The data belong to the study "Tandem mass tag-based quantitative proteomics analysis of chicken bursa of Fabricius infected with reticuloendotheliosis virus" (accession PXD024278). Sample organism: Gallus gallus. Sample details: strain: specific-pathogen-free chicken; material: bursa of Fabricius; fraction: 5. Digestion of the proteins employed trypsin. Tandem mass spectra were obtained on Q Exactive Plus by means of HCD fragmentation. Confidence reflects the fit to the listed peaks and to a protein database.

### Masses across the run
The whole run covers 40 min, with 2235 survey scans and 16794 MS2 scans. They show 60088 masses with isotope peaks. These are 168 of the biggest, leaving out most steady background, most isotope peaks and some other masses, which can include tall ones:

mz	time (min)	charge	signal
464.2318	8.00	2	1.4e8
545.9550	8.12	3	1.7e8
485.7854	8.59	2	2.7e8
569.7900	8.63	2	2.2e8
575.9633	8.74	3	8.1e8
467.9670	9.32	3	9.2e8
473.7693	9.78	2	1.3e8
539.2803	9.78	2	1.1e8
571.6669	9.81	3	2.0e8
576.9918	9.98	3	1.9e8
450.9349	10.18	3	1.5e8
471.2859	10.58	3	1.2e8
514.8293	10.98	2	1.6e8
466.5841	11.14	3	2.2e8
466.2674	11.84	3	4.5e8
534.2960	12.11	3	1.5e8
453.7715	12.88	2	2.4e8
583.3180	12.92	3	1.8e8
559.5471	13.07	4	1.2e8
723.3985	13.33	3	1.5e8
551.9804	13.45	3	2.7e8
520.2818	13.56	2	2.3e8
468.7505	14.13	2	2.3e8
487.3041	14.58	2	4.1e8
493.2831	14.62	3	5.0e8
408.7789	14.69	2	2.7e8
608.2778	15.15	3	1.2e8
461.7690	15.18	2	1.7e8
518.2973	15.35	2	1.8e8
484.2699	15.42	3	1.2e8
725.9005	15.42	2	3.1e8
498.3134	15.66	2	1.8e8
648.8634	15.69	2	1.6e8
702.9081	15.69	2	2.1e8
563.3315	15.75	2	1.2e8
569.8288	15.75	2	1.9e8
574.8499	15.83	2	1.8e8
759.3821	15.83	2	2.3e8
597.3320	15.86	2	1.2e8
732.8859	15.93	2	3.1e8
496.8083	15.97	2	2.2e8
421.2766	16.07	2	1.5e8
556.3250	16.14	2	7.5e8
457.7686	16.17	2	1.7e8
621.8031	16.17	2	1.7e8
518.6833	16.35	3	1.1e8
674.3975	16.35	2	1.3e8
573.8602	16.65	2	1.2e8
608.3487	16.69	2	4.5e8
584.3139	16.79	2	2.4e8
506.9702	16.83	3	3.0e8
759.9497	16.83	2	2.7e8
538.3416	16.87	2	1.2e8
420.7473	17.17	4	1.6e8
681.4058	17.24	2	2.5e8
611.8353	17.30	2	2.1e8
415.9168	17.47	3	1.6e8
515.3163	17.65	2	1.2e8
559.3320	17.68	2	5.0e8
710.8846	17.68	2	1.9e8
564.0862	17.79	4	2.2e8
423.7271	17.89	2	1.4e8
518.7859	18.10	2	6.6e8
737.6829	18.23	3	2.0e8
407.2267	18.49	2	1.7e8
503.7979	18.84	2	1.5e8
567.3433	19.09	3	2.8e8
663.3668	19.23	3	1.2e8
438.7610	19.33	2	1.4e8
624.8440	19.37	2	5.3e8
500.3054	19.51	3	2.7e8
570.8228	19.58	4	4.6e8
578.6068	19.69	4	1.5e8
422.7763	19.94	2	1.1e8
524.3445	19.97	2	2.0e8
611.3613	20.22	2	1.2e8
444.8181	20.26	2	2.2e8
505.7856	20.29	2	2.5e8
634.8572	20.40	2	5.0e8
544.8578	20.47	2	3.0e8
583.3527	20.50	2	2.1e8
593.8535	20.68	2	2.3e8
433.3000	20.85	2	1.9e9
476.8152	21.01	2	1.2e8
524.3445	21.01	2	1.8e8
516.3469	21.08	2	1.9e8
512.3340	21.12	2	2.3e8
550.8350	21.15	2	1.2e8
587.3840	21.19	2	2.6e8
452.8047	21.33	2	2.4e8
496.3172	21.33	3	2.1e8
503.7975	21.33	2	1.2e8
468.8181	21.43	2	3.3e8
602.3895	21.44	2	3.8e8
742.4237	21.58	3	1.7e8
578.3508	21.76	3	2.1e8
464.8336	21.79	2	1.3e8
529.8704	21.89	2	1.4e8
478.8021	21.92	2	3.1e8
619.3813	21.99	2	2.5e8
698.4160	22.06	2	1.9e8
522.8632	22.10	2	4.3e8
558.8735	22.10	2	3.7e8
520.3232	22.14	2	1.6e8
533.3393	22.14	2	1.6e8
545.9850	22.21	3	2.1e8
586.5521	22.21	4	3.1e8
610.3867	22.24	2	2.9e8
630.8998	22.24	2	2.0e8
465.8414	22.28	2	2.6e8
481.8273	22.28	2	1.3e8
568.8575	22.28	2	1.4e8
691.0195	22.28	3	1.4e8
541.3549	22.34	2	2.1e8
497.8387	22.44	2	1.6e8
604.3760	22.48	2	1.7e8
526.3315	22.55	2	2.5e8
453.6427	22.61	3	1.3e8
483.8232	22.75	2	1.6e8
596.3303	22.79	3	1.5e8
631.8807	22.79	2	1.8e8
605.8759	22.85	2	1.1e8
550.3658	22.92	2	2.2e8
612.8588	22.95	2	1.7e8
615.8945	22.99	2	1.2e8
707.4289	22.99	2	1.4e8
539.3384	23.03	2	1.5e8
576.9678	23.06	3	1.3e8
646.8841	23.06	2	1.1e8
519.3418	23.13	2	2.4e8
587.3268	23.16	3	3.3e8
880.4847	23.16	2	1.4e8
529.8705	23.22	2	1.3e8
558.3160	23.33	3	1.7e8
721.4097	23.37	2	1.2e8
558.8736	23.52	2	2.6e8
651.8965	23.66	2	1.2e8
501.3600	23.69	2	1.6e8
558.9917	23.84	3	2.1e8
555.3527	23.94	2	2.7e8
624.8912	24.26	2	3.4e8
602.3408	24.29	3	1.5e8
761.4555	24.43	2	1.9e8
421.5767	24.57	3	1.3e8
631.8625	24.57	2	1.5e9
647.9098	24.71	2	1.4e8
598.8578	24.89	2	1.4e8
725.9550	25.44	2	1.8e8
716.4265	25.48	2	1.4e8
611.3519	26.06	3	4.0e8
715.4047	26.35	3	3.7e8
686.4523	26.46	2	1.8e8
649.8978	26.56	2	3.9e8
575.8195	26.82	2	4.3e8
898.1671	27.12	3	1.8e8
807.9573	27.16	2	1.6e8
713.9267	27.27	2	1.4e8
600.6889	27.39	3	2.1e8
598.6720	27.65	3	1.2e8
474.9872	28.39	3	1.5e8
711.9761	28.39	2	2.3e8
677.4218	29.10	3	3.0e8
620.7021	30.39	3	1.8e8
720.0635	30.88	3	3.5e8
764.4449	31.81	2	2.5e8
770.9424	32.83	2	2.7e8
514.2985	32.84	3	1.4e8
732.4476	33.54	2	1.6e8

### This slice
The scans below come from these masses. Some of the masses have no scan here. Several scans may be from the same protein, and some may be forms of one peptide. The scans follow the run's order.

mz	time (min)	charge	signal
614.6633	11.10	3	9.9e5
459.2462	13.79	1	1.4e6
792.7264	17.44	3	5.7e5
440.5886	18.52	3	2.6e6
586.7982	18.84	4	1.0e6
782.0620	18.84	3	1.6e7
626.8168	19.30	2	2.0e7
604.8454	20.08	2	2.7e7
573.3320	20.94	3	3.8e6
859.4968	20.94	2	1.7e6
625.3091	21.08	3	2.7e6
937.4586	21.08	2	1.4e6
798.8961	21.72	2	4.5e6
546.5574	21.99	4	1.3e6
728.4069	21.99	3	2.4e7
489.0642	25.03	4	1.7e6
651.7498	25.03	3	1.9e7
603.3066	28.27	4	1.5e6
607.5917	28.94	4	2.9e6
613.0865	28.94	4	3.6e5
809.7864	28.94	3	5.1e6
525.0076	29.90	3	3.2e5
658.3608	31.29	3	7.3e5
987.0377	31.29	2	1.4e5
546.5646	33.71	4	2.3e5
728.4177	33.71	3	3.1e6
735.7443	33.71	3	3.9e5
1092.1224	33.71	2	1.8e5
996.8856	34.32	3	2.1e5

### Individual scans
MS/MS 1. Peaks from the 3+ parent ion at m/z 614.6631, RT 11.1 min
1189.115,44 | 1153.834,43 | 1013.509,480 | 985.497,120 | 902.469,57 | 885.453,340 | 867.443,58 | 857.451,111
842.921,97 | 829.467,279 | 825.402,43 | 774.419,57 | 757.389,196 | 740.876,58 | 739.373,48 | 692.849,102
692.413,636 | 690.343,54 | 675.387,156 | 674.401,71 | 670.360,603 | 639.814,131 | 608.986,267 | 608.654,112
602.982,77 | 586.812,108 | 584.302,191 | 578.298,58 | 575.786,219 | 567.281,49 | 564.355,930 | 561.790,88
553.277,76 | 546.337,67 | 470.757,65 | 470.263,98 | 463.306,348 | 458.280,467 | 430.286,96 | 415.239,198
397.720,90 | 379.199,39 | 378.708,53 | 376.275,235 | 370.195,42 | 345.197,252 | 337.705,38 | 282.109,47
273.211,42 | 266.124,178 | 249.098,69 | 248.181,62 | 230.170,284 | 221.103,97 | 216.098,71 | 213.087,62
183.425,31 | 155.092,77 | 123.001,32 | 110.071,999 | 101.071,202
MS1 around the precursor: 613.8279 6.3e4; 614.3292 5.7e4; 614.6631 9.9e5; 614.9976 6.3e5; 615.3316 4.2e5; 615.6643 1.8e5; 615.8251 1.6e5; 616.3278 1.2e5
Fragment ions: y1 376.275, y2 463.306, y3 564.355, y4 692.413, y5 829.467, y5^2 415.239, y8^2 586.812, y10^2 692.849, b1 345.197, b2 458.280, b4 670.360, b5 757.389, b6 885.453, b7 1013.509, b8^2 575.786, b9^2 639.814, b10^2 690.343, y3-H2O 546.337, y4-H2O 674.401, y4-NH3 675.387, y4-H2O^2 337.705, y6-H2O^2 470.263, y6-NH3^2 470.757, y8-NH3^2 578.298, y11-NH3^2 740.876, b5-H2O 739.373, b6-H2O 867.443, a2 430.286, a6 857.451, parent-H2O^3 608.654, parent-NH3^3 608.986, int PD 213.087, int SQ 216.098, int QH 266.124, imm. Q 101.071, imm. H 110.071, intact tag 230.170
Peptide call: (+229.16)-DLPDSQQHQTSK(+229.16) - 99%
Protein: Bromodomain-containing protein 2 (BRD2, A0A8V0XJ66)

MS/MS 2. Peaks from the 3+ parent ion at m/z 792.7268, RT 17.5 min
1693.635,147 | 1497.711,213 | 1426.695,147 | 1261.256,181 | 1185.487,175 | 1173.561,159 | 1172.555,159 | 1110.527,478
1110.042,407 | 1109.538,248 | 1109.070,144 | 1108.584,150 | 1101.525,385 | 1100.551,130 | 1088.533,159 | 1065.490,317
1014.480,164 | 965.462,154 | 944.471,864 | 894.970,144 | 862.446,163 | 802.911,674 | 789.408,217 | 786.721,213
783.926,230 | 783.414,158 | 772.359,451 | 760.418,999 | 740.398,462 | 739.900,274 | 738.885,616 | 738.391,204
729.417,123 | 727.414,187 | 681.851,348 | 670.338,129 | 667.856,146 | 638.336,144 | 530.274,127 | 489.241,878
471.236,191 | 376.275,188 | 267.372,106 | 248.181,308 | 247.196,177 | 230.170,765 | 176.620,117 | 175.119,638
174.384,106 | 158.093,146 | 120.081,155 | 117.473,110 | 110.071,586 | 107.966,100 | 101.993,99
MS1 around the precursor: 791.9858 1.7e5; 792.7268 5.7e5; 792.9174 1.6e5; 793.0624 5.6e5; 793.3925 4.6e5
Fragment ions: y1 175.119, y4 489.241, y7 772.359, y9 1014.480, y10 1101.525, y11 1172.555, y14 1497.711, b9^2 638.336, b10^2 681.851, b11^2 738.391, b12^2 802.911, b15^2 944.471, y1-NH3 158.093, y4-H2O 471.236, b7-NH3 1088.533, parent-H2O^3 786.721, intact tag 230.170, y11 iso1 1173.561
Peptide call: (+229.16)-W(+31.99)SSTRPEVASIEPADQGER - 35%
Protein: Nucleoporin 210 (NUP210, A0A8V1AEA5), if the peptide is right

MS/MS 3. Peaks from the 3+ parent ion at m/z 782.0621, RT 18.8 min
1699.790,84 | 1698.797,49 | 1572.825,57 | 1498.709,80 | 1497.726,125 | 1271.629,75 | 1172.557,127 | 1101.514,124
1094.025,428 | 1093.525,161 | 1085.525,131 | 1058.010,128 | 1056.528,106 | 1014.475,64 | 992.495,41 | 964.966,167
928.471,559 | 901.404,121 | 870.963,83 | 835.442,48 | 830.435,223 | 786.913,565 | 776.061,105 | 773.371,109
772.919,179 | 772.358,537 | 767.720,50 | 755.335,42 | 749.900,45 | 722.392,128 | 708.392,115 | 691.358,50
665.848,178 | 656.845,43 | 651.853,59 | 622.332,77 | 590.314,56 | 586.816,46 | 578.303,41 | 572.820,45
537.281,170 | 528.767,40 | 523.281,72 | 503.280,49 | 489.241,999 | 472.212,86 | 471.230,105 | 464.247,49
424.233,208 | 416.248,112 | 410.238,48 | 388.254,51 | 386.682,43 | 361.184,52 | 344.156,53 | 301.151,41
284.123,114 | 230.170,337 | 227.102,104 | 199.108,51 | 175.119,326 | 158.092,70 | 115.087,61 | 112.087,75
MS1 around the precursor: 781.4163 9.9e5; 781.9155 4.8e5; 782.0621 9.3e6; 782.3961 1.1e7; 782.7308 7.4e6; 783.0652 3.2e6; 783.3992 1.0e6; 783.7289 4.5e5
Fragment ions: y1 175.119, y3 361.184, y4 489.241, y7 772.358, y7^2 386.682, y8 901.404, y9 1014.475, y10 1101.514, y11 1172.557, y12 1271.629, y14 1497.726, y18^2 964.966, b1 416.248, b2 503.280, b3 590.314, b4 691.358, b5^2 424.233, b7^2 537.281, b8^2 586.816, b9^2 622.332, b10^2 665.848, b11^2 722.392, b12 1572.825, b12^2 786.913, b13^2 835.442, b14^2 870.963, b15^2 928.471, b16^2 992.495, b18^2 1085.525, y1-NH3 158.092, y3-NH3 344.156, y4-H2O 471.230, y4-NH3 472.212, y7-NH3 755.335, b5-NH3 830.435, b6-NH3^2 464.247, b7-NH3 1056.528, b7-NH3^2 528.767, b8-NH3^2 578.303, b10-H2O^2 656.845, a1 388.254, parent-H2O^3 776.061, int PE-CO 199.108, int PE 227.102, int PAD 284.123, imm. R-NH3 112.087, intact tag 230.170
Peptide call: (+229.16)-WSSTRPEVASIEPADQGER - 99%
Protein: Nucleoporin 210 (NUP210, A0A8V1AEA5)

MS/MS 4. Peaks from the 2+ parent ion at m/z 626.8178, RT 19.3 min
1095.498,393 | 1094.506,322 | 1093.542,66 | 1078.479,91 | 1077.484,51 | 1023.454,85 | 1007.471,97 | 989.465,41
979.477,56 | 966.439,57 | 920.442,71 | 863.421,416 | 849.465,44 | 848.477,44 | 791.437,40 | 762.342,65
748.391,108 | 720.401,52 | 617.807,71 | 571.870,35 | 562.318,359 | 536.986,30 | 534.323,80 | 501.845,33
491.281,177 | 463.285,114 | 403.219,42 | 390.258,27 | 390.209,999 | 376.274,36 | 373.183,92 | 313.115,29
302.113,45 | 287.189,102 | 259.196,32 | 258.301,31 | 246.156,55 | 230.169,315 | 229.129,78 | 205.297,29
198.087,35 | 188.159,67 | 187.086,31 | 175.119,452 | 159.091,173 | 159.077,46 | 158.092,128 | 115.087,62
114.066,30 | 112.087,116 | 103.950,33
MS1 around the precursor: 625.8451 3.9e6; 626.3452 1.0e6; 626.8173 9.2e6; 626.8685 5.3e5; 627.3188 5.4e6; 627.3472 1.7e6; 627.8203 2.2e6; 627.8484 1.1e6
Fragment ions: y1 175.119, y2 246.156, y4 390.209, y7 762.342, y9 966.439, b1 287.189, b3 491.281, b4 562.318, b5 748.391, b6 863.421, b7 920.442, b8 1007.471, y1-NH3 158.092, y2-NH3 229.129, y4-NH3 373.183, b8-H2O 989.465, a1 259.196, a3 463.285, a4 534.323, a5 720.401, a8 979.477, parent-H2O^2 617.807, int SA 159.077, int WD 302.113, imm. R-NH3 112.087, imm. W 159.091, intact tag 230.169
Peptide call: (+229.16)-GGFAWDGSAR - 99%
Protein: Lysosomal membrane ascorbate-dependent ferrireductase CYB561A3 (CYB561A3, A0A8V0Z5B1)

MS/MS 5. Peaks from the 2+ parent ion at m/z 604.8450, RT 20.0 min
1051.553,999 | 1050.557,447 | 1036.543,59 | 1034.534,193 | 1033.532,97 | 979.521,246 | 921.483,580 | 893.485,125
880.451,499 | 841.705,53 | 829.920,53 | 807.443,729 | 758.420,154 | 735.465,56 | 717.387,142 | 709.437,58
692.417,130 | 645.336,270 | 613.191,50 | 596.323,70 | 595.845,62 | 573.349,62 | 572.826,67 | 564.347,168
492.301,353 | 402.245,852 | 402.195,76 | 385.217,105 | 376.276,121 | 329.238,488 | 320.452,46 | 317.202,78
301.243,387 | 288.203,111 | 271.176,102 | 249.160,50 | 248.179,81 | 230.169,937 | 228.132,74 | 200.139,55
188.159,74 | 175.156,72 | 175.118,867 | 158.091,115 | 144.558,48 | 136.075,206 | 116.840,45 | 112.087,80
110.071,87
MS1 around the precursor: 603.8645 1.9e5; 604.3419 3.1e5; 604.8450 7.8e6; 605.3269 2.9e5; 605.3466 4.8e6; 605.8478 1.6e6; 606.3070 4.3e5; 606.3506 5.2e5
Fragment ions: y1 175.118, y2 288.203, y3 402.245, y6 717.387, y7 880.451, b1 329.238, b2 492.301, b4 692.417, b5 807.443, b6 921.483, y1-NH3 158.091, y2-NH3 271.176, y3-NH3 385.217, a1 301.243, a6 893.485, parent-H2O^2 595.845, int NI-CO 200.139, int NI 228.132, imm. R-NH3 112.087, imm. Y 136.075, intact tag 230.169
Peptide call: (+229.16)-VYLSDNIR - 90%; else (+229.16)-VYLSDNLR - 10%
Protein: Nucleoporin 210 (NUP210, A0A8V1AEA5)

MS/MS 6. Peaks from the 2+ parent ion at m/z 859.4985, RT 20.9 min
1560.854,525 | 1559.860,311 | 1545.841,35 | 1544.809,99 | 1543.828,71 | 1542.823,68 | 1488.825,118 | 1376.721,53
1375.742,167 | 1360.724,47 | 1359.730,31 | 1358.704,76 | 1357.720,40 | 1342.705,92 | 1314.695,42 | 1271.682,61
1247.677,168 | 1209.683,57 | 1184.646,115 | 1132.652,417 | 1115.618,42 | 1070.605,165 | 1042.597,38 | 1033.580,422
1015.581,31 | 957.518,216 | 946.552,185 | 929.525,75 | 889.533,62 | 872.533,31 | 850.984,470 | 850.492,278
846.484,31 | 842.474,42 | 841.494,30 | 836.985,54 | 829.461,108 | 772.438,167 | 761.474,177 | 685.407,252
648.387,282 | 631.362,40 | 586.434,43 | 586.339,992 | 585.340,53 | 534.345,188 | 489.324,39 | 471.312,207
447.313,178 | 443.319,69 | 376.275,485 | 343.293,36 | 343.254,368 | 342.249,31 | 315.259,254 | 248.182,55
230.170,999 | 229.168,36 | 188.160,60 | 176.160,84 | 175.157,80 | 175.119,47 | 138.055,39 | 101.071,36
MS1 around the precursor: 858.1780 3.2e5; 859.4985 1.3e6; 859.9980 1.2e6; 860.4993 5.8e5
Fragment ions: y1 376.275, y2 447.313, y3 534.345, y4 648.387, y5 761.474, y6 889.533, y7 946.552, y8 1033.580, y9 1132.652, y10 1247.677, y11 1375.742, b1 343.254, b2 471.312, b3 586.339, b4 685.407, b5 772.438, b6 829.461, b7 957.518, b8 1070.605, b9 1184.646, b10 1271.682, b11 1342.705, y4-NH3 631.362, y7-NH3 929.525, y8-H2O 1015.581, y9-NH3 1115.618, y11-H2O 1357.720, y11-NH3 1358.704, a1 315.259, a2 443.319, parent-H2O^2 850.492, parent-NH3^2 850.984, imm. Q 101.071, intact tag 230.170
Peptide call: (+229.16)-LQDVSGQLNSAK(+229.16) - 99%
Protein: Bromodomain-containing protein 2 (BRD2, A0A8V0XJ66)

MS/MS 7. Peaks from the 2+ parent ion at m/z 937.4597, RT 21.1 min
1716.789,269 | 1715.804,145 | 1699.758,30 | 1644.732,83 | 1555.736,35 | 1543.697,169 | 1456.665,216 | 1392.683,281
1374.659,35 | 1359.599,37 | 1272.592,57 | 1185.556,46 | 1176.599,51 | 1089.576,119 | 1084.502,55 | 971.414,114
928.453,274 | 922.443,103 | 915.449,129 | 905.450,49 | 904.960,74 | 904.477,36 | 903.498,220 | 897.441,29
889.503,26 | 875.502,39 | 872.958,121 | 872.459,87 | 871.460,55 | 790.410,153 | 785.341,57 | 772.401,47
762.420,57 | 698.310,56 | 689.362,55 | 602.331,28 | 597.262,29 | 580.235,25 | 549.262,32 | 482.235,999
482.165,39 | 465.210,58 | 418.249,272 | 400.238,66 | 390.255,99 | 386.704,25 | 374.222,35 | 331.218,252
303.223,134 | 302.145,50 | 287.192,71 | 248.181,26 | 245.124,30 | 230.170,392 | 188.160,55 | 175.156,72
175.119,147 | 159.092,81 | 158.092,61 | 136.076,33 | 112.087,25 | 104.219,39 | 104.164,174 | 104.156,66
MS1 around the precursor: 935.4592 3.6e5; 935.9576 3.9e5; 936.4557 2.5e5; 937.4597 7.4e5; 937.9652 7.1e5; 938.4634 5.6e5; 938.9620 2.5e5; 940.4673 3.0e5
Fragment ions: y1 175.119, y4 482.235, y5 597.262, y6 698.310, y7 785.341, y8 971.414, y9 1084.502, y10 1185.556, y11 1272.592, y12 1359.599, y13 1456.665, y14 1543.697, b1 331.218, b2 418.249, b4 602.331, b5 689.362, b6 790.410, b7 903.498, b8 1089.576, b9 1176.599, b11 1392.683, b12 1555.736, y1-NH3 158.092, y2-NH3 245.124, y3-NH3 302.145, y4-NH3 465.210, y5-NH3 580.235, b2-H2O 400.238, b6-H2O 772.401, b11-H2O 1374.659, a1 303.223, a2 390.255, a6 762.420, a7 875.502, parent-H2O^2 928.453, imm. R-NH3 112.087, imm. Y 136.076, imm. W 159.092, intact tag 230.170
Peptide call: (+229.16)-TSPSSTLWSTDYGSR - 99%
Protein: Nucleoporin 210 (NUP210, A0A8V1AEA5)

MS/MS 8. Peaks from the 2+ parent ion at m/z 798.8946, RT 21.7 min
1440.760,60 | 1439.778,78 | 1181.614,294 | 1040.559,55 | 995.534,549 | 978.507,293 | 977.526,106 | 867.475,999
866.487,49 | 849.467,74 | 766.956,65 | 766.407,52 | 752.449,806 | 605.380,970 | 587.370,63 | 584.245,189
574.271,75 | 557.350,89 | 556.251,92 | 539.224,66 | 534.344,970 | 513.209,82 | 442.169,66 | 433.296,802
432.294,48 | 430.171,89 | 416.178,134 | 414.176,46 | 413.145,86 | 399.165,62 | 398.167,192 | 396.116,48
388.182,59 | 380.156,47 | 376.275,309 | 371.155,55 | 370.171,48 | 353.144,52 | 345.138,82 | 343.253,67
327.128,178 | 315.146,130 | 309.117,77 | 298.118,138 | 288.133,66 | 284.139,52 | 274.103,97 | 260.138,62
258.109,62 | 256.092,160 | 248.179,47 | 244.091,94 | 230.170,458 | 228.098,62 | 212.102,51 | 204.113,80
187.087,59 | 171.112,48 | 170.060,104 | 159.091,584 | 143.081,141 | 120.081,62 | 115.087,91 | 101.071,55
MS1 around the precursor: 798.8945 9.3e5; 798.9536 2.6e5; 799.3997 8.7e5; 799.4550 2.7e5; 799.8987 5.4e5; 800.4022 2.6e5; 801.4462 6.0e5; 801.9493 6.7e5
Fragment ions: y1 376.275, y2 433.296, y3 534.344, y4 605.380, y5 752.449, y6 867.475, y7 995.534, y8 1181.614, b2 143.081, b3 258.109, b5 416.178, y4-H2O 587.370, y6-H2O 849.467, y7-H2O 977.526, y7-NH3 978.507, b5-H2O 398.167, b6-H2O 584.245, a2 115.087, a5 388.182, int QD 244.091, int DGT-H2O 256.092, int TW-CO 260.138, int DGT 274.103, int TW 288.133, int WQ 315.146, int ADGT 345.138, int WQD 430.171, imm. Q 101.071, imm. F 120.081, imm. W 159.091, intact tag 230.170
Peptide call: AADGTWQDFATGK(+229.16) - 99%
Protein: Transthyretin (TTR, P27731)

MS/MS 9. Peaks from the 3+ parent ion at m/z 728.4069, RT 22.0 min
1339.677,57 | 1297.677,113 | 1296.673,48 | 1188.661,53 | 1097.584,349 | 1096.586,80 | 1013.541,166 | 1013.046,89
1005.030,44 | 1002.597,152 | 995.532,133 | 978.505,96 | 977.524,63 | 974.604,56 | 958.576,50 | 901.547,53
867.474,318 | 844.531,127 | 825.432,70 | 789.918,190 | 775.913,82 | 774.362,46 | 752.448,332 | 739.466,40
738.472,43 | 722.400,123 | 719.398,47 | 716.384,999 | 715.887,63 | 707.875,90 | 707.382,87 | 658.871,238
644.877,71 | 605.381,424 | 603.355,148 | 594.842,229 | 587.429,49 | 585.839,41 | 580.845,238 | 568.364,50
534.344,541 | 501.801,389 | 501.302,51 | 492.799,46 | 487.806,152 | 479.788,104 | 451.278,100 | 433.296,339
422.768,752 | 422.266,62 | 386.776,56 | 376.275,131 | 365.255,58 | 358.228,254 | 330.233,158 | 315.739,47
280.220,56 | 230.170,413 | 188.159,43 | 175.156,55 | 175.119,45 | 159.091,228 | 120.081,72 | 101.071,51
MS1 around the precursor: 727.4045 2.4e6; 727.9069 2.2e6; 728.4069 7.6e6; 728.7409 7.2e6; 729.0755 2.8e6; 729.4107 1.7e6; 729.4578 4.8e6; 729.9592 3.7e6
Relative to scan 8, this peptide measures about 586.42 Da heavier. The peaks in common include that scan's y1, y2, y3, y4, y5, y6 and y7. Shifted by that mass: scan 8's b3 to 844.531 (b4 here), b5 to 1002.597 (b6 here).
Fragment ions: y1 376.275, y2 433.296, y3 534.344, y4 605.381, y5 752.448, y6 867.474, y7 995.532, y10 1339.677, b1 587.429, b3^2 365.255, b4 844.531, b4^2 422.768, b5 901.547, b5^2 451.278, b6 1002.597, b6^2 501.801, b7^2 594.842, b8^2 658.871, b9^2 716.384, b10^2 789.918, b11^2 825.432, y7-H2O 977.524, y7-NH3 978.505, b6-H2O^2 492.799, b7-H2O^2 585.839, b9-H2O^2 707.382, b9-NH3^2 707.875, a6 974.604, parent-H2O^3 722.400, imm. Q 101.071, imm. F 120.081, imm. W 159.091, intact tag 230.170
Peptide call: (+229.16)-K(+229.16)AADGTWQDFATGK(+229.16) - 99%
Protein: Transthyretin (TTR, P27731)

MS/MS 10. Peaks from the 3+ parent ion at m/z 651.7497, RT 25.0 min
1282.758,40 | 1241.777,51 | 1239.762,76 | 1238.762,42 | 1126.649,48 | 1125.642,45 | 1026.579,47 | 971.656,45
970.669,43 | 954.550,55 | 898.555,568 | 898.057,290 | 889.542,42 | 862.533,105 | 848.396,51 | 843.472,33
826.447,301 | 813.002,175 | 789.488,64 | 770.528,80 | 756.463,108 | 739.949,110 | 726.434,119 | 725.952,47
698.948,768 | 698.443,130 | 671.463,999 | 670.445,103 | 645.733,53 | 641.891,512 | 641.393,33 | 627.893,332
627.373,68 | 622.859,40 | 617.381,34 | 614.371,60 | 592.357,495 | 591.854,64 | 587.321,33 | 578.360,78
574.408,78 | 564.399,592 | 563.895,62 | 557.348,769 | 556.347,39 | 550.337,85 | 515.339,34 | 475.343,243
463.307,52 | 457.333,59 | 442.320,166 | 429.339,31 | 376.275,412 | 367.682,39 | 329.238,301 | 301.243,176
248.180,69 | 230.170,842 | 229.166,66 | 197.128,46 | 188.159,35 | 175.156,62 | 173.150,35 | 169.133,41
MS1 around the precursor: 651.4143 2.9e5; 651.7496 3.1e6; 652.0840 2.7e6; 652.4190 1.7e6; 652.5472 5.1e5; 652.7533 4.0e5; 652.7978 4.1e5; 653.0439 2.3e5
Fragment ions: y1 376.275, y2 475.343, y3 574.408, y4 671.463, y5 770.528, y6^2 564.399, y8^2 670.445, y9^2 698.948, y10^2 756.463, y11^2 813.002, b1 329.238, b2 442.320, b3 557.348, b4 614.371, b6 826.447, b7^2 592.357, b8^2 641.891, b10^2 739.949, b11^2 789.488, y2-H2O 457.333, a1 301.243, int VP-CO 169.133, int VP 197.128, intact tag 230.170
Peptide call: (+229.16)-VLDGPDK(+229.16)VPVVK(+229.16) - 99%
Protein: Nucleoporin 210 (NUP210, A0A8V1AEA5)

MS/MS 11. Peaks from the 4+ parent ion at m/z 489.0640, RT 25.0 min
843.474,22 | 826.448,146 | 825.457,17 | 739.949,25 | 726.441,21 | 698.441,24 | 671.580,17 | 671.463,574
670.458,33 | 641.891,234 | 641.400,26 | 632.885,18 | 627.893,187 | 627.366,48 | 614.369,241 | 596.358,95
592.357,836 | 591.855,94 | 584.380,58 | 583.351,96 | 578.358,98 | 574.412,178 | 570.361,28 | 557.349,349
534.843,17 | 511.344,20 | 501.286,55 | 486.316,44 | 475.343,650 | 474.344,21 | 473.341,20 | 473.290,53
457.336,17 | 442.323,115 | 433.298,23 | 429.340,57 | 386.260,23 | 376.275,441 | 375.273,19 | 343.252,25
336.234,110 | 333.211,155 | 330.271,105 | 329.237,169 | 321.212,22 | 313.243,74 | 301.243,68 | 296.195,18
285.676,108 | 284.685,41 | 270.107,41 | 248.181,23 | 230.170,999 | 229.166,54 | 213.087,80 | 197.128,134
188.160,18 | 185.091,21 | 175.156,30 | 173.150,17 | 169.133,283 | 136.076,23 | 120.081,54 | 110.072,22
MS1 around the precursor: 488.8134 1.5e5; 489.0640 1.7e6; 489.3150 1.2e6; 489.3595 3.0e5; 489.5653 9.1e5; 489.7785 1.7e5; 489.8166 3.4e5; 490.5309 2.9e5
Same neutral mass as scan 10, in a different charge state and at about the same time. The peaks in common include that scan's b6, b7^2, b8^2, b10^2, y1, y2, y3 and y4.
Fragment ions: y1 376.275, y2 475.343, y3 574.412, y4 671.463, y4^2 336.234, b1 329.237, b2 442.323, b3 557.349, b4 614.369, b6 826.448, b7^2 592.357, b8^2 641.891, b10^2 739.949, y2-H2O 457.336, b4-H2O 596.358, b7-H2O^2 583.351, b8-H2O^2 632.885, a1 301.243, int VP-CO 169.133, int PD-CO 185.091, int VP 197.128, int PD 213.087, int DGP 270.107, int VPV 296.195, int DK(+229.16) 473.290, int GPDK(+229.16) 627.366, intact tag 230.170
Peptide call: (+229.16)-VLDGPDK(+229.16)VPVVK(+229.16) - 99%
Protein: Nucleoporin 210 (NUP210, A0A8V1AEA5)

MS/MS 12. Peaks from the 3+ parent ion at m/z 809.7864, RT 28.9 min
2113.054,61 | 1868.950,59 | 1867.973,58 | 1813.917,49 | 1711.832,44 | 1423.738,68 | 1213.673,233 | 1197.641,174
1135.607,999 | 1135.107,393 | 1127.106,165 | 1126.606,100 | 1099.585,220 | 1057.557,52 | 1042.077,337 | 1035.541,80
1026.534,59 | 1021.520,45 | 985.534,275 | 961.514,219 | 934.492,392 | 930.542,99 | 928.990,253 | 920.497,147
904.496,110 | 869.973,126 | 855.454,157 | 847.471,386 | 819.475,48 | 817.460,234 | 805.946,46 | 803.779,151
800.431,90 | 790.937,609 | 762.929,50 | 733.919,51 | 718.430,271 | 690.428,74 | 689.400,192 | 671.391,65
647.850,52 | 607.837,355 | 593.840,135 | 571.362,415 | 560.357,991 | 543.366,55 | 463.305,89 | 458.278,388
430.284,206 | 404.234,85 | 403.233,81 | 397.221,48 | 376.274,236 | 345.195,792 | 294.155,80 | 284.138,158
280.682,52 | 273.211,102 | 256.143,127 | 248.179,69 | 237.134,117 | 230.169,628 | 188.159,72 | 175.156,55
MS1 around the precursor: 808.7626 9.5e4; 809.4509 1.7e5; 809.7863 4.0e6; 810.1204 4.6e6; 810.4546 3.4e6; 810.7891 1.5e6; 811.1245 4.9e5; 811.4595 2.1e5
Fragment ions: y1 376.274, y2 463.305, y3 560.357, y3^2 280.682, y4 689.400, y5 817.460, y6 930.542, y8 1213.673, y10^2 733.919, y12^2 790.937, y13^2 855.454, y14^2 928.990, y15^2 985.534, y16^2 1042.077, b1 345.195, b2 458.278, b3 571.362, b4 718.430, b5 847.471, b6 904.496, b7 961.514, b9^2 607.837, b12^2 805.946, b13^2 869.973, b14 1867.973, b14^2 934.492, b16^2 1026.534, y4-H2O 671.391, y5-NH3 800.431, y7-NH3 1099.585, b9-NH3 1197.641, b10-NH3^2 647.850, a2 430.284, a3 543.366, a5 819.475, parent-H2O^3 803.779, int PW-CO 256.143, int PW 284.138, int PWI 397.221, intact tag 230.169
Peptide call: (+229.16)-DILFEGGPRPWIQEPSK(+229.16) - 99%
Protein: Nucleoporin 210 (NUP210, A0A8V1AEA5)

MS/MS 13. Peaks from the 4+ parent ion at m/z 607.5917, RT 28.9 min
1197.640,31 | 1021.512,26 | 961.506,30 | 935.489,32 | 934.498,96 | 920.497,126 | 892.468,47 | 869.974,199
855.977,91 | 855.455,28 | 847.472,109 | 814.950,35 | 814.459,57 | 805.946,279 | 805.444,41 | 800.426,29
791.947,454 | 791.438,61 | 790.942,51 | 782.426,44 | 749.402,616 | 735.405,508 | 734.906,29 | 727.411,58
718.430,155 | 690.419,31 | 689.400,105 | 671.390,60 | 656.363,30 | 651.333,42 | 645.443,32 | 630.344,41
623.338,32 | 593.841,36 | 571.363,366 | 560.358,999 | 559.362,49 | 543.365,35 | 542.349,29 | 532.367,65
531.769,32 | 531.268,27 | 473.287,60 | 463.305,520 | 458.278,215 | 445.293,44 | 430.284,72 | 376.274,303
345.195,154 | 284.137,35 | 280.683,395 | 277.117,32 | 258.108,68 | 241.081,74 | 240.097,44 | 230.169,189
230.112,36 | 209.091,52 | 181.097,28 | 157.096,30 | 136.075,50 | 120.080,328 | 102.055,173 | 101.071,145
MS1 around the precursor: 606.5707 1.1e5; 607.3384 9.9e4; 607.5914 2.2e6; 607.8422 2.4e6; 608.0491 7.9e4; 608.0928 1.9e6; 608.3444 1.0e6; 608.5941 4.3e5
Same neutral mass as scan 12, at another charge and at about the same time. Shared peaks include scan 12's b14^2, y1, y2, y3, y3^2, y4, y12^2 and y13^2.
Fragment ions: y1 376.274, y2 463.305, y3 560.358, y3^2 280.683, y4 689.400, y12^2 790.942, y13^2 855.455, b1 345.195, b2 458.278, b3 571.363, b4 718.430, b5 847.472, b7 961.506, b10^2 656.363, b11^2 749.402, b12^2 805.946, b13^2 869.974, b14^2 934.498, y2-H2O 445.293, y3-H2O 542.349, y4-H2O 671.390, y5-NH3 800.426, y12-NH3^2 782.426, b9-NH3 1197.640, a2 430.284, a3 543.365, int QE-CO 230.112, int QE-H2O 240.097, int QE 258.108, int FE 277.117, int PW 284.137, imm. Q 101.071, imm. E 102.055, imm. F 120.080, intact tag 230.169, y12^2 iso1 791.438
Peptide call: (+229.16)-DILFEGGPRPWIQEPSK(+229.16) - 99%
Protein: Nucleoporin 210 (NUP210, A0A8V1AEA5)

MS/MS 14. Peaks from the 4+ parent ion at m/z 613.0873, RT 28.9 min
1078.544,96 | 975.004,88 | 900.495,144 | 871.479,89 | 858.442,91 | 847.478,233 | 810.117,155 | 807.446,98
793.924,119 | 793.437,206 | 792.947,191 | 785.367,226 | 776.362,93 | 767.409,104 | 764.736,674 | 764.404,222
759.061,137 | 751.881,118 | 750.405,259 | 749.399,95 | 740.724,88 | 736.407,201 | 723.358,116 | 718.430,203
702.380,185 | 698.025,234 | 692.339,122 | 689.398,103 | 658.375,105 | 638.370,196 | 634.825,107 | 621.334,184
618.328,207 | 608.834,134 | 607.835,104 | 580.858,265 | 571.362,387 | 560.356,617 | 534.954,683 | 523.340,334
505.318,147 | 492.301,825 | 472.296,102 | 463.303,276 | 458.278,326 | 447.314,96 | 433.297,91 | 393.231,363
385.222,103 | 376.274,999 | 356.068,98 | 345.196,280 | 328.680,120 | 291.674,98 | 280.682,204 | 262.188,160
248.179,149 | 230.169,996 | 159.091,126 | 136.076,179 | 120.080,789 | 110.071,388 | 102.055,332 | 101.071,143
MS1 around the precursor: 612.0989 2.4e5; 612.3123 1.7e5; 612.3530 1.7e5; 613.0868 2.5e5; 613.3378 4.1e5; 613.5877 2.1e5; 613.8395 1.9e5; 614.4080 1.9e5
Compared with scan 13, this peptide measures about 21.98 Da heavier. The peaks in common include that scan's b3, b4, b5, b11^2, y1, y2, y3 and y3^2.
Fragment ions: y1 376.274, y2 463.303, y3 560.356, y3^2 280.682, y8^2 618.328, y12^3 534.954, y16^3 702.380, b1 345.196, b2 458.278, b3 571.362, b4 718.430, b5 847.478, b9^2 607.835, b11^2 749.399, y11-H2O^2 764.404, parent-NH3^4 608.834, imm. Q 101.071, imm. E 102.055, imm. F 120.080, imm. W 159.091, intact tag 230.169
Peptide call: (+229.16)-DILFEGGPRPWIQEPSK(+229.16) with a sodium ion in place of a proton (+21.982 Da) (unlocalised) - 90%
Protein: Nucleoporin 210 (NUP210, A0A8V1AEA5)

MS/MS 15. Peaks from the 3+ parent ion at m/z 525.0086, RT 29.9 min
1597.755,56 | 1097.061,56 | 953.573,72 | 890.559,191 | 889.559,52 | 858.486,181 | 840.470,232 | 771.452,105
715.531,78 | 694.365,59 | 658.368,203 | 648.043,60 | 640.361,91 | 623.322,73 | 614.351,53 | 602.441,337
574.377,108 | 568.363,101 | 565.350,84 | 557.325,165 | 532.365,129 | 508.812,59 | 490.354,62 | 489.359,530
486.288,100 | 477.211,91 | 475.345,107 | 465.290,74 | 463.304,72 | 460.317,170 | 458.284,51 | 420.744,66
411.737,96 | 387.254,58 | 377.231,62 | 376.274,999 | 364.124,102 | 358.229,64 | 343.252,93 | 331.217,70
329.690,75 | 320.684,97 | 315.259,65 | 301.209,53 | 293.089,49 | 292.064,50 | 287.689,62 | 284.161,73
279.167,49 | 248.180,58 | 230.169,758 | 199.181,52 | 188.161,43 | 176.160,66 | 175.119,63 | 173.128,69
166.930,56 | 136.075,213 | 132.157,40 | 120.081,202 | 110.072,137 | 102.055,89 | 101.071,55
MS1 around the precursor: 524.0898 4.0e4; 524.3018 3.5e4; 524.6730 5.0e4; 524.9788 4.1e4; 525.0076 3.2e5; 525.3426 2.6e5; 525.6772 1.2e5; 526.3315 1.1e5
Fragment ions: y1 376.274, y2 489.359, y3 602.441, y4 715.531, b1 358.229, b2 486.288, b3 557.325, b4 658.368, b5 771.452, b6 858.486, b4-H2O 640.361, b6-H2O 840.470, b7-H2O 953.573, a2 458.284, imm. Q 101.071, intact tag 230.169
Peptide call: (+229.16)-QQATLSILLK(+229.16) - 99%
Protein: SHANK associated RH domain interactor (SHARPIN, A0A8V0XY36)

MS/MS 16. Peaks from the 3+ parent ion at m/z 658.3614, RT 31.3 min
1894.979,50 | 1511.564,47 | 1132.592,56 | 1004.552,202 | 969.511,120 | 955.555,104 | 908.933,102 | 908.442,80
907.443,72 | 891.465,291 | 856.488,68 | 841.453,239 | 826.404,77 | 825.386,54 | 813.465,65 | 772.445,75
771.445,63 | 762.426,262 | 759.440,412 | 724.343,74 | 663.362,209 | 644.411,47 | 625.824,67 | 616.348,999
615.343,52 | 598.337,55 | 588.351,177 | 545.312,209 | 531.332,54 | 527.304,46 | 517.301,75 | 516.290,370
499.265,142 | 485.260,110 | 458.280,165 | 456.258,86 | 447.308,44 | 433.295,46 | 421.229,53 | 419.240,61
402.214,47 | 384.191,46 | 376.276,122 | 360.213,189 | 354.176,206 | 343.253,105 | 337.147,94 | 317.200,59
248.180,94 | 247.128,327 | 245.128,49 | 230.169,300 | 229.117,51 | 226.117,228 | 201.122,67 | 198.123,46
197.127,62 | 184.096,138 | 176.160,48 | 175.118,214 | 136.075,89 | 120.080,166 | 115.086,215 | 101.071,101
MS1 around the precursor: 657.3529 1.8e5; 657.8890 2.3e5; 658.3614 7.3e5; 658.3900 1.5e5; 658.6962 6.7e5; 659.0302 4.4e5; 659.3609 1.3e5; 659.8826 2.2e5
Fragment ions: y1 175.118, y3 419.240, y4 516.290, y5 663.362, y6 762.426, y7 891.465, y8 1004.552, b1 343.253, b2 458.280, b3 545.312, b4 616.348, b6 841.453, b7 969.511, y3-NH3 402.214, y4-NH3 499.265, b3-H2O 527.304, b4-H2O 598.337, a4 588.351, a6 813.465, int PQ-CO 198.123, int EV-CO 201.122, int PQ 226.117, int EV 229.117, int FP 245.128, int PQQ 354.176, imm. Q 101.071, imm. F 120.080, intact tag 230.169
Peptide call: (+229.16)-IN(+0.98)SAPQQIEVFPPFR - 99%
Protein: Nucleoporin 210 (NUP210, A0A8V1AEA5)

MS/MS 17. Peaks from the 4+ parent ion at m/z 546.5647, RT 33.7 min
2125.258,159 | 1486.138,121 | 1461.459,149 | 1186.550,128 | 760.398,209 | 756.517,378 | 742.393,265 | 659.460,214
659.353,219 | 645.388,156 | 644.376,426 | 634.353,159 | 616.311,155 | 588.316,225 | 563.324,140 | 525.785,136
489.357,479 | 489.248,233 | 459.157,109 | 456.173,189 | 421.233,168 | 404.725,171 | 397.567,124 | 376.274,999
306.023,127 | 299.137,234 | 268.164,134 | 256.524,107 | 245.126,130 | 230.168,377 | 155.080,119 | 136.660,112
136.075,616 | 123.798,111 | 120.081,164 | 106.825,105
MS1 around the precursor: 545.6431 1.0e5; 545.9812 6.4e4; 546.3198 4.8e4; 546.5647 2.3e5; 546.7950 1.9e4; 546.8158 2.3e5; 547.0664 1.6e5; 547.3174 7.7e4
Fragment ions: y1 376.274, y2 489.357, y4 659.460, y5 756.517, b3 489.248, b4 588.316, b5 659.353, b6 760.398, b6-H2O 742.393, int PG 155.080, int IPG 268.164, int YYE 456.173, imm. Y 136.075, intact tag 230.168
Peptide call: (+229.16)-DSGVATVYYEIPGLLK(+229.16) - 99%
Protein: Nucleoporin 210 (NUP210, A0A8V1AEA5)

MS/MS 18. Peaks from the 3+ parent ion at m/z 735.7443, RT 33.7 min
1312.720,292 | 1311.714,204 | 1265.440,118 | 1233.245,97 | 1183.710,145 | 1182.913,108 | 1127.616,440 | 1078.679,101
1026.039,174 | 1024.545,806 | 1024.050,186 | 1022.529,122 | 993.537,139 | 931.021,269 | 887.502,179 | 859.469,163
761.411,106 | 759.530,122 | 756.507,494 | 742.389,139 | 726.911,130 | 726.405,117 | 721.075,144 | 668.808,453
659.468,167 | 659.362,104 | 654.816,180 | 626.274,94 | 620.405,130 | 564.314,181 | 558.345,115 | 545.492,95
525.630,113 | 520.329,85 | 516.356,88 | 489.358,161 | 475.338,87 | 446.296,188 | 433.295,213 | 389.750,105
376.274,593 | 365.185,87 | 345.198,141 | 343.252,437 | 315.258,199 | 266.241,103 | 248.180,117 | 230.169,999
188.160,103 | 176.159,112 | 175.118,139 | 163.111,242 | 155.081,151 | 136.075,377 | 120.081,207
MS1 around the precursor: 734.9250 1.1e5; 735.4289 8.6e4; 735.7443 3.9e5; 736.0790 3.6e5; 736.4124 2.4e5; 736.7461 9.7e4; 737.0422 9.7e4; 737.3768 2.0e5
Compared with scan 17, this peptide measures about 21.98 Da heavier. Shared peaks include scan 17's b5, y1, y2, y4 and y5.
Fragment ions: y1 376.274, y2 489.358, y4 659.468, y5 756.507, y8 1183.710, y14^2 887.502, y15^2 931.021, b1 345.198, b5 659.362, b7 859.469, b8 1022.529, b6-H2O 742.389, imm. Y 136.075, intact tag 230.169
Peptide call: (+229.16)-DSGVATVYYEIPGLLK(+229.16) and a sodium ion in place of a proton (+21.982 Da), position not fixed by the fragments - 90%
Protein: Nucleoporin 210 (NUP210, A0A8V1AEA5)

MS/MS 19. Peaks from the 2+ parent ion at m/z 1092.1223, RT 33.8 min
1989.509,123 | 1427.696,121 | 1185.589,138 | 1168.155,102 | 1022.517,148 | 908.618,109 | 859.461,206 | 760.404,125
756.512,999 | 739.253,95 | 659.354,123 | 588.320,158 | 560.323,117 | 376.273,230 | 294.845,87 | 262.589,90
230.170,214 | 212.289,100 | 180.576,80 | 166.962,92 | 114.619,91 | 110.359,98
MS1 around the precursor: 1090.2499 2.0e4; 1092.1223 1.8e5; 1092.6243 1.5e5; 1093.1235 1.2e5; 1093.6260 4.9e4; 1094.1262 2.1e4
The same neutral mass as scan 17, at another charge and at about the same time. The peaks in common include scan 17's b4, b5, b6, y1 and y5.
Fragment ions: y1 376.273, y5 756.512, b4 588.320, b5 659.354, b6 760.404, b7 859.461, b8 1022.517, b9 1185.589, b11 1427.696, a4 560.323, intact tag 230.170
Peptide call: (+229.16)-DSGVATVYYEIPGLLK(+229.16) - 99%
Protein: Nucleoporin 210 (NUP210, A0A8V1AEA5)

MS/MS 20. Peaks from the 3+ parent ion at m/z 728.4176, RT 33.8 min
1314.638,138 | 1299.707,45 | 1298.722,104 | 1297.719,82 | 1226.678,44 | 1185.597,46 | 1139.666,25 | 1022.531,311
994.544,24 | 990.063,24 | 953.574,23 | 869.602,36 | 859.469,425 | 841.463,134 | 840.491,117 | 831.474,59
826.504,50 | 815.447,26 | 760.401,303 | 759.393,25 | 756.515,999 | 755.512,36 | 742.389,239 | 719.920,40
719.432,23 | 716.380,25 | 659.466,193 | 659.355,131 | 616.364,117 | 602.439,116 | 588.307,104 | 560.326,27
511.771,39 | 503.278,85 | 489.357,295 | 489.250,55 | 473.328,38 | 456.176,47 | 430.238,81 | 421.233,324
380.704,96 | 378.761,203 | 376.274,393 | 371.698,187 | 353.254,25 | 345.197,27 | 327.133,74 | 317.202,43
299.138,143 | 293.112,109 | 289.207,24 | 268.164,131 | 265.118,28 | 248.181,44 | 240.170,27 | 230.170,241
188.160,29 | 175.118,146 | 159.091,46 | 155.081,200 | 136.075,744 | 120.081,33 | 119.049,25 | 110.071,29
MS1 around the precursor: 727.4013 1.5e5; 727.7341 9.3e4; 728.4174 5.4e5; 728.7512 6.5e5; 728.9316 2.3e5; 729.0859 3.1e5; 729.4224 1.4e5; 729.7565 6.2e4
The same neutral mass as scan 19, at another charge and at about the same time. Shared peaks include that scan's b5, b6, b7, b8, b9, y1 and y5.
Fragment ions: y1 376.274, y2 489.357, y3 602.439, y4 659.466, y5 756.515, y5^2 378.761, y6 869.602, b1 345.197, b3 489.250, b5 659.355, b6 760.401, b7 859.469, b8 1022.531, b9 1185.597, b10 1314.638, b6-H2O 742.389, b7-H2O 841.463, a1 317.202, a7 831.474, a8 994.544, int PG 155.081, int YE-CO 265.118, int IPG 268.164, int YE 293.112, int YY-CO 299.138, int YY 327.133, int YYE 456.176, imm. Y 136.075, intact tag 230.170
Peptide call: (+229.16)-DSGVATVYYEIPGLLK(+229.16) - 99%
Protein: Nucleoporin 210 (NUP210, A0A8V1AEA5)

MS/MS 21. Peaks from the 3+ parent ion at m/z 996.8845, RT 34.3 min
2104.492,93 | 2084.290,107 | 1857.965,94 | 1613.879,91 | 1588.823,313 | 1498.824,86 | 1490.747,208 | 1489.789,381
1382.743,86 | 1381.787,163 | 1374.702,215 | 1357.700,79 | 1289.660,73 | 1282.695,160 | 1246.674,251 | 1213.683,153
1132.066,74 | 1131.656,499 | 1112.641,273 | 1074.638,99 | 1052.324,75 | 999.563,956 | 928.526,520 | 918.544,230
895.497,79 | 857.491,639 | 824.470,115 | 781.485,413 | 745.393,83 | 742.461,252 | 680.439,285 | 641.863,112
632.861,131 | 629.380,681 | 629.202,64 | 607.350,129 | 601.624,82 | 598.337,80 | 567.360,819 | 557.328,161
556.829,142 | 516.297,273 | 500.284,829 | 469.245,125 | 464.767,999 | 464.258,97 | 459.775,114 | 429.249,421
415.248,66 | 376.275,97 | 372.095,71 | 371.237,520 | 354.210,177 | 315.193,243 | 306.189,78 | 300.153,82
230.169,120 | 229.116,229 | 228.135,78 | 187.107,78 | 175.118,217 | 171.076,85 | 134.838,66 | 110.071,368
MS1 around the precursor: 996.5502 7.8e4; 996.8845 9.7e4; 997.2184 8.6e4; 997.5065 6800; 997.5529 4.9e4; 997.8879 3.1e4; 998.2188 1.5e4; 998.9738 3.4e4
Fragment ions: y1 175.118, y3 371.237, y5 567.360, y6 680.439, y7 781.485, y8 918.544, y8^2 459.775, y10 1074.638, y11 1131.656, y12 1246.674, y14 1489.789, y14^2 745.393, y15 1588.823, b2 415.248, b3 516.297, b4 629.380, b5 742.461, b6 857.491, b7 928.526, b8 999.563, b9 1112.641, b10 1213.683, b14 1613.879, y3-NH3 354.210, y11-H2O^2 557.328, y13-NH3 1357.700, y18-H2O 1857.965, b11-H2O 1282.695, b12-H2O 1381.787, b12-NH3 1382.743, int SV 187.107, int ID 229.116, int IDA 300.153, imm. H 110.071, intact tag 230.169
Peptide call: (+229.16)-GQTIIDAALTSVVDQDGGVHTLPVPVR isolated at M+1 - 99%
Protein: Nucleoporin 210 (NUP210, A0A8V1AEA5)

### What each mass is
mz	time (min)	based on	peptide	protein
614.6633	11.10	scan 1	(+229.16)-DLPDSQQHQTSK(+229.16)	BRD2
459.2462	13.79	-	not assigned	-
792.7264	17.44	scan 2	(+229.16)-W(+31.99)SSTRPEVASIEPADQGER (only a guess)	NUP210, if the peptide is right
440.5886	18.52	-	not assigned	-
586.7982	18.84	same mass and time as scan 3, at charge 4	(+229.16)-WSSTRPEVASIEPADQGER	NUP210
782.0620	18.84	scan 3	(+229.16)-WSSTRPEVASIEPADQGER	NUP210
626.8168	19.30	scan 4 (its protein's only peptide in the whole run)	(+229.16)-GGFAWDGSAR	CYB561A3 (rests on one peptide)
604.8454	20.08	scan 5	(+229.16)-VYLSDNIR	NUP210
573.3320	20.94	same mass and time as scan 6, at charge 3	(+229.16)-LQDVSGQLNSAK(+229.16)	BRD2
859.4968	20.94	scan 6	(+229.16)-LQDVSGQLNSAK(+229.16)	BRD2
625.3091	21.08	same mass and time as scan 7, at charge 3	(+229.16)-TSPSSTLWSTDYGSR	NUP210
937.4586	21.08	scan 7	(+229.16)-TSPSSTLWSTDYGSR	NUP210
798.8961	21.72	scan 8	AADGTWQDFATGK(+229.16)	TTR
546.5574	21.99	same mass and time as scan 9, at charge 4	(+229.16)-K(+229.16)AADGTWQDFATGK(+229.16)	TTR
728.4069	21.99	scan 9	(+229.16)-K(+229.16)AADGTWQDFATGK(+229.16)	TTR
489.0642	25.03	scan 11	(+229.16)-VLDGPDK(+229.16)VPVVK(+229.16)	NUP210
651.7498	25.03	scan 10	(+229.16)-VLDGPDK(+229.16)VPVVK(+229.16)	NUP210
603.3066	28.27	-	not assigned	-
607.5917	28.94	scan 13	(+229.16)-DILFEGGPRPWIQEPSK(+229.16)	NUP210
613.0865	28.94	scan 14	(+229.16)-DILFEGGPRPWIQEPSK(+229.16) with a sodium ion in place of a proton (+21.982 Da); the site is not settled	NUP210
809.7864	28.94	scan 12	(+229.16)-DILFEGGPRPWIQEPSK(+229.16)	NUP210
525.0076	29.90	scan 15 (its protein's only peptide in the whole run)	(+229.16)-QQATLSILLK(+229.16)	SHARPIN (rests on one peptide)
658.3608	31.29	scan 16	(+229.16)-IN(+0.98)SAPQQIEVFPPFR	NUP210
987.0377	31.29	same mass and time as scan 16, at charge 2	(+229.16)-IN(+0.98)SAPQQIEVFPPFR	NUP210
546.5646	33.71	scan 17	(+229.16)-DSGVATVYYEIPGLLK(+229.16)	NUP210
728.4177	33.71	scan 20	(+229.16)-DSGVATVYYEIPGLLK(+229.16)	NUP210
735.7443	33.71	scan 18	(+229.16)-DSGVATVYYEIPGLLK(+229.16) + a sodium ion in place of a proton (+21.982 Da) (site open)	NUP210
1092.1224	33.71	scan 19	(+229.16)-DSGVATVYYEIPGLLK(+229.16)	NUP210
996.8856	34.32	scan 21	(+229.16)-GQTIIDAALTSVVDQDGGVHTLPVPVR isolated at M+1	NUP210

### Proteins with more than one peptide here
- Scans 1 and 6: 2 peptides of Bromodomain-containing protein 2 (BRD2, A0A8V0XJ66). These scans cover residues 328-339 and 707-718 of its 766 residues.
- Scans 3, 5, 7, 10, 11, 12, 13, 14, 16, 17, 18, 19, 20 and 21: 8 peptides of Nucleoporin 210 (NUP210, A0A8V1AEA5). These scans cover residues 52-70, 376-383, 413-439, 605-621, 1012-1026, 1266-1277, 1472-1487 and 1817-1831 of its 1831 residues. Scan 2 may belong here too.
- Scans 8 and 9: 2 peptides of Transthyretin (TTR, P27731). These scans cover residues 58-71 of its 150 residues.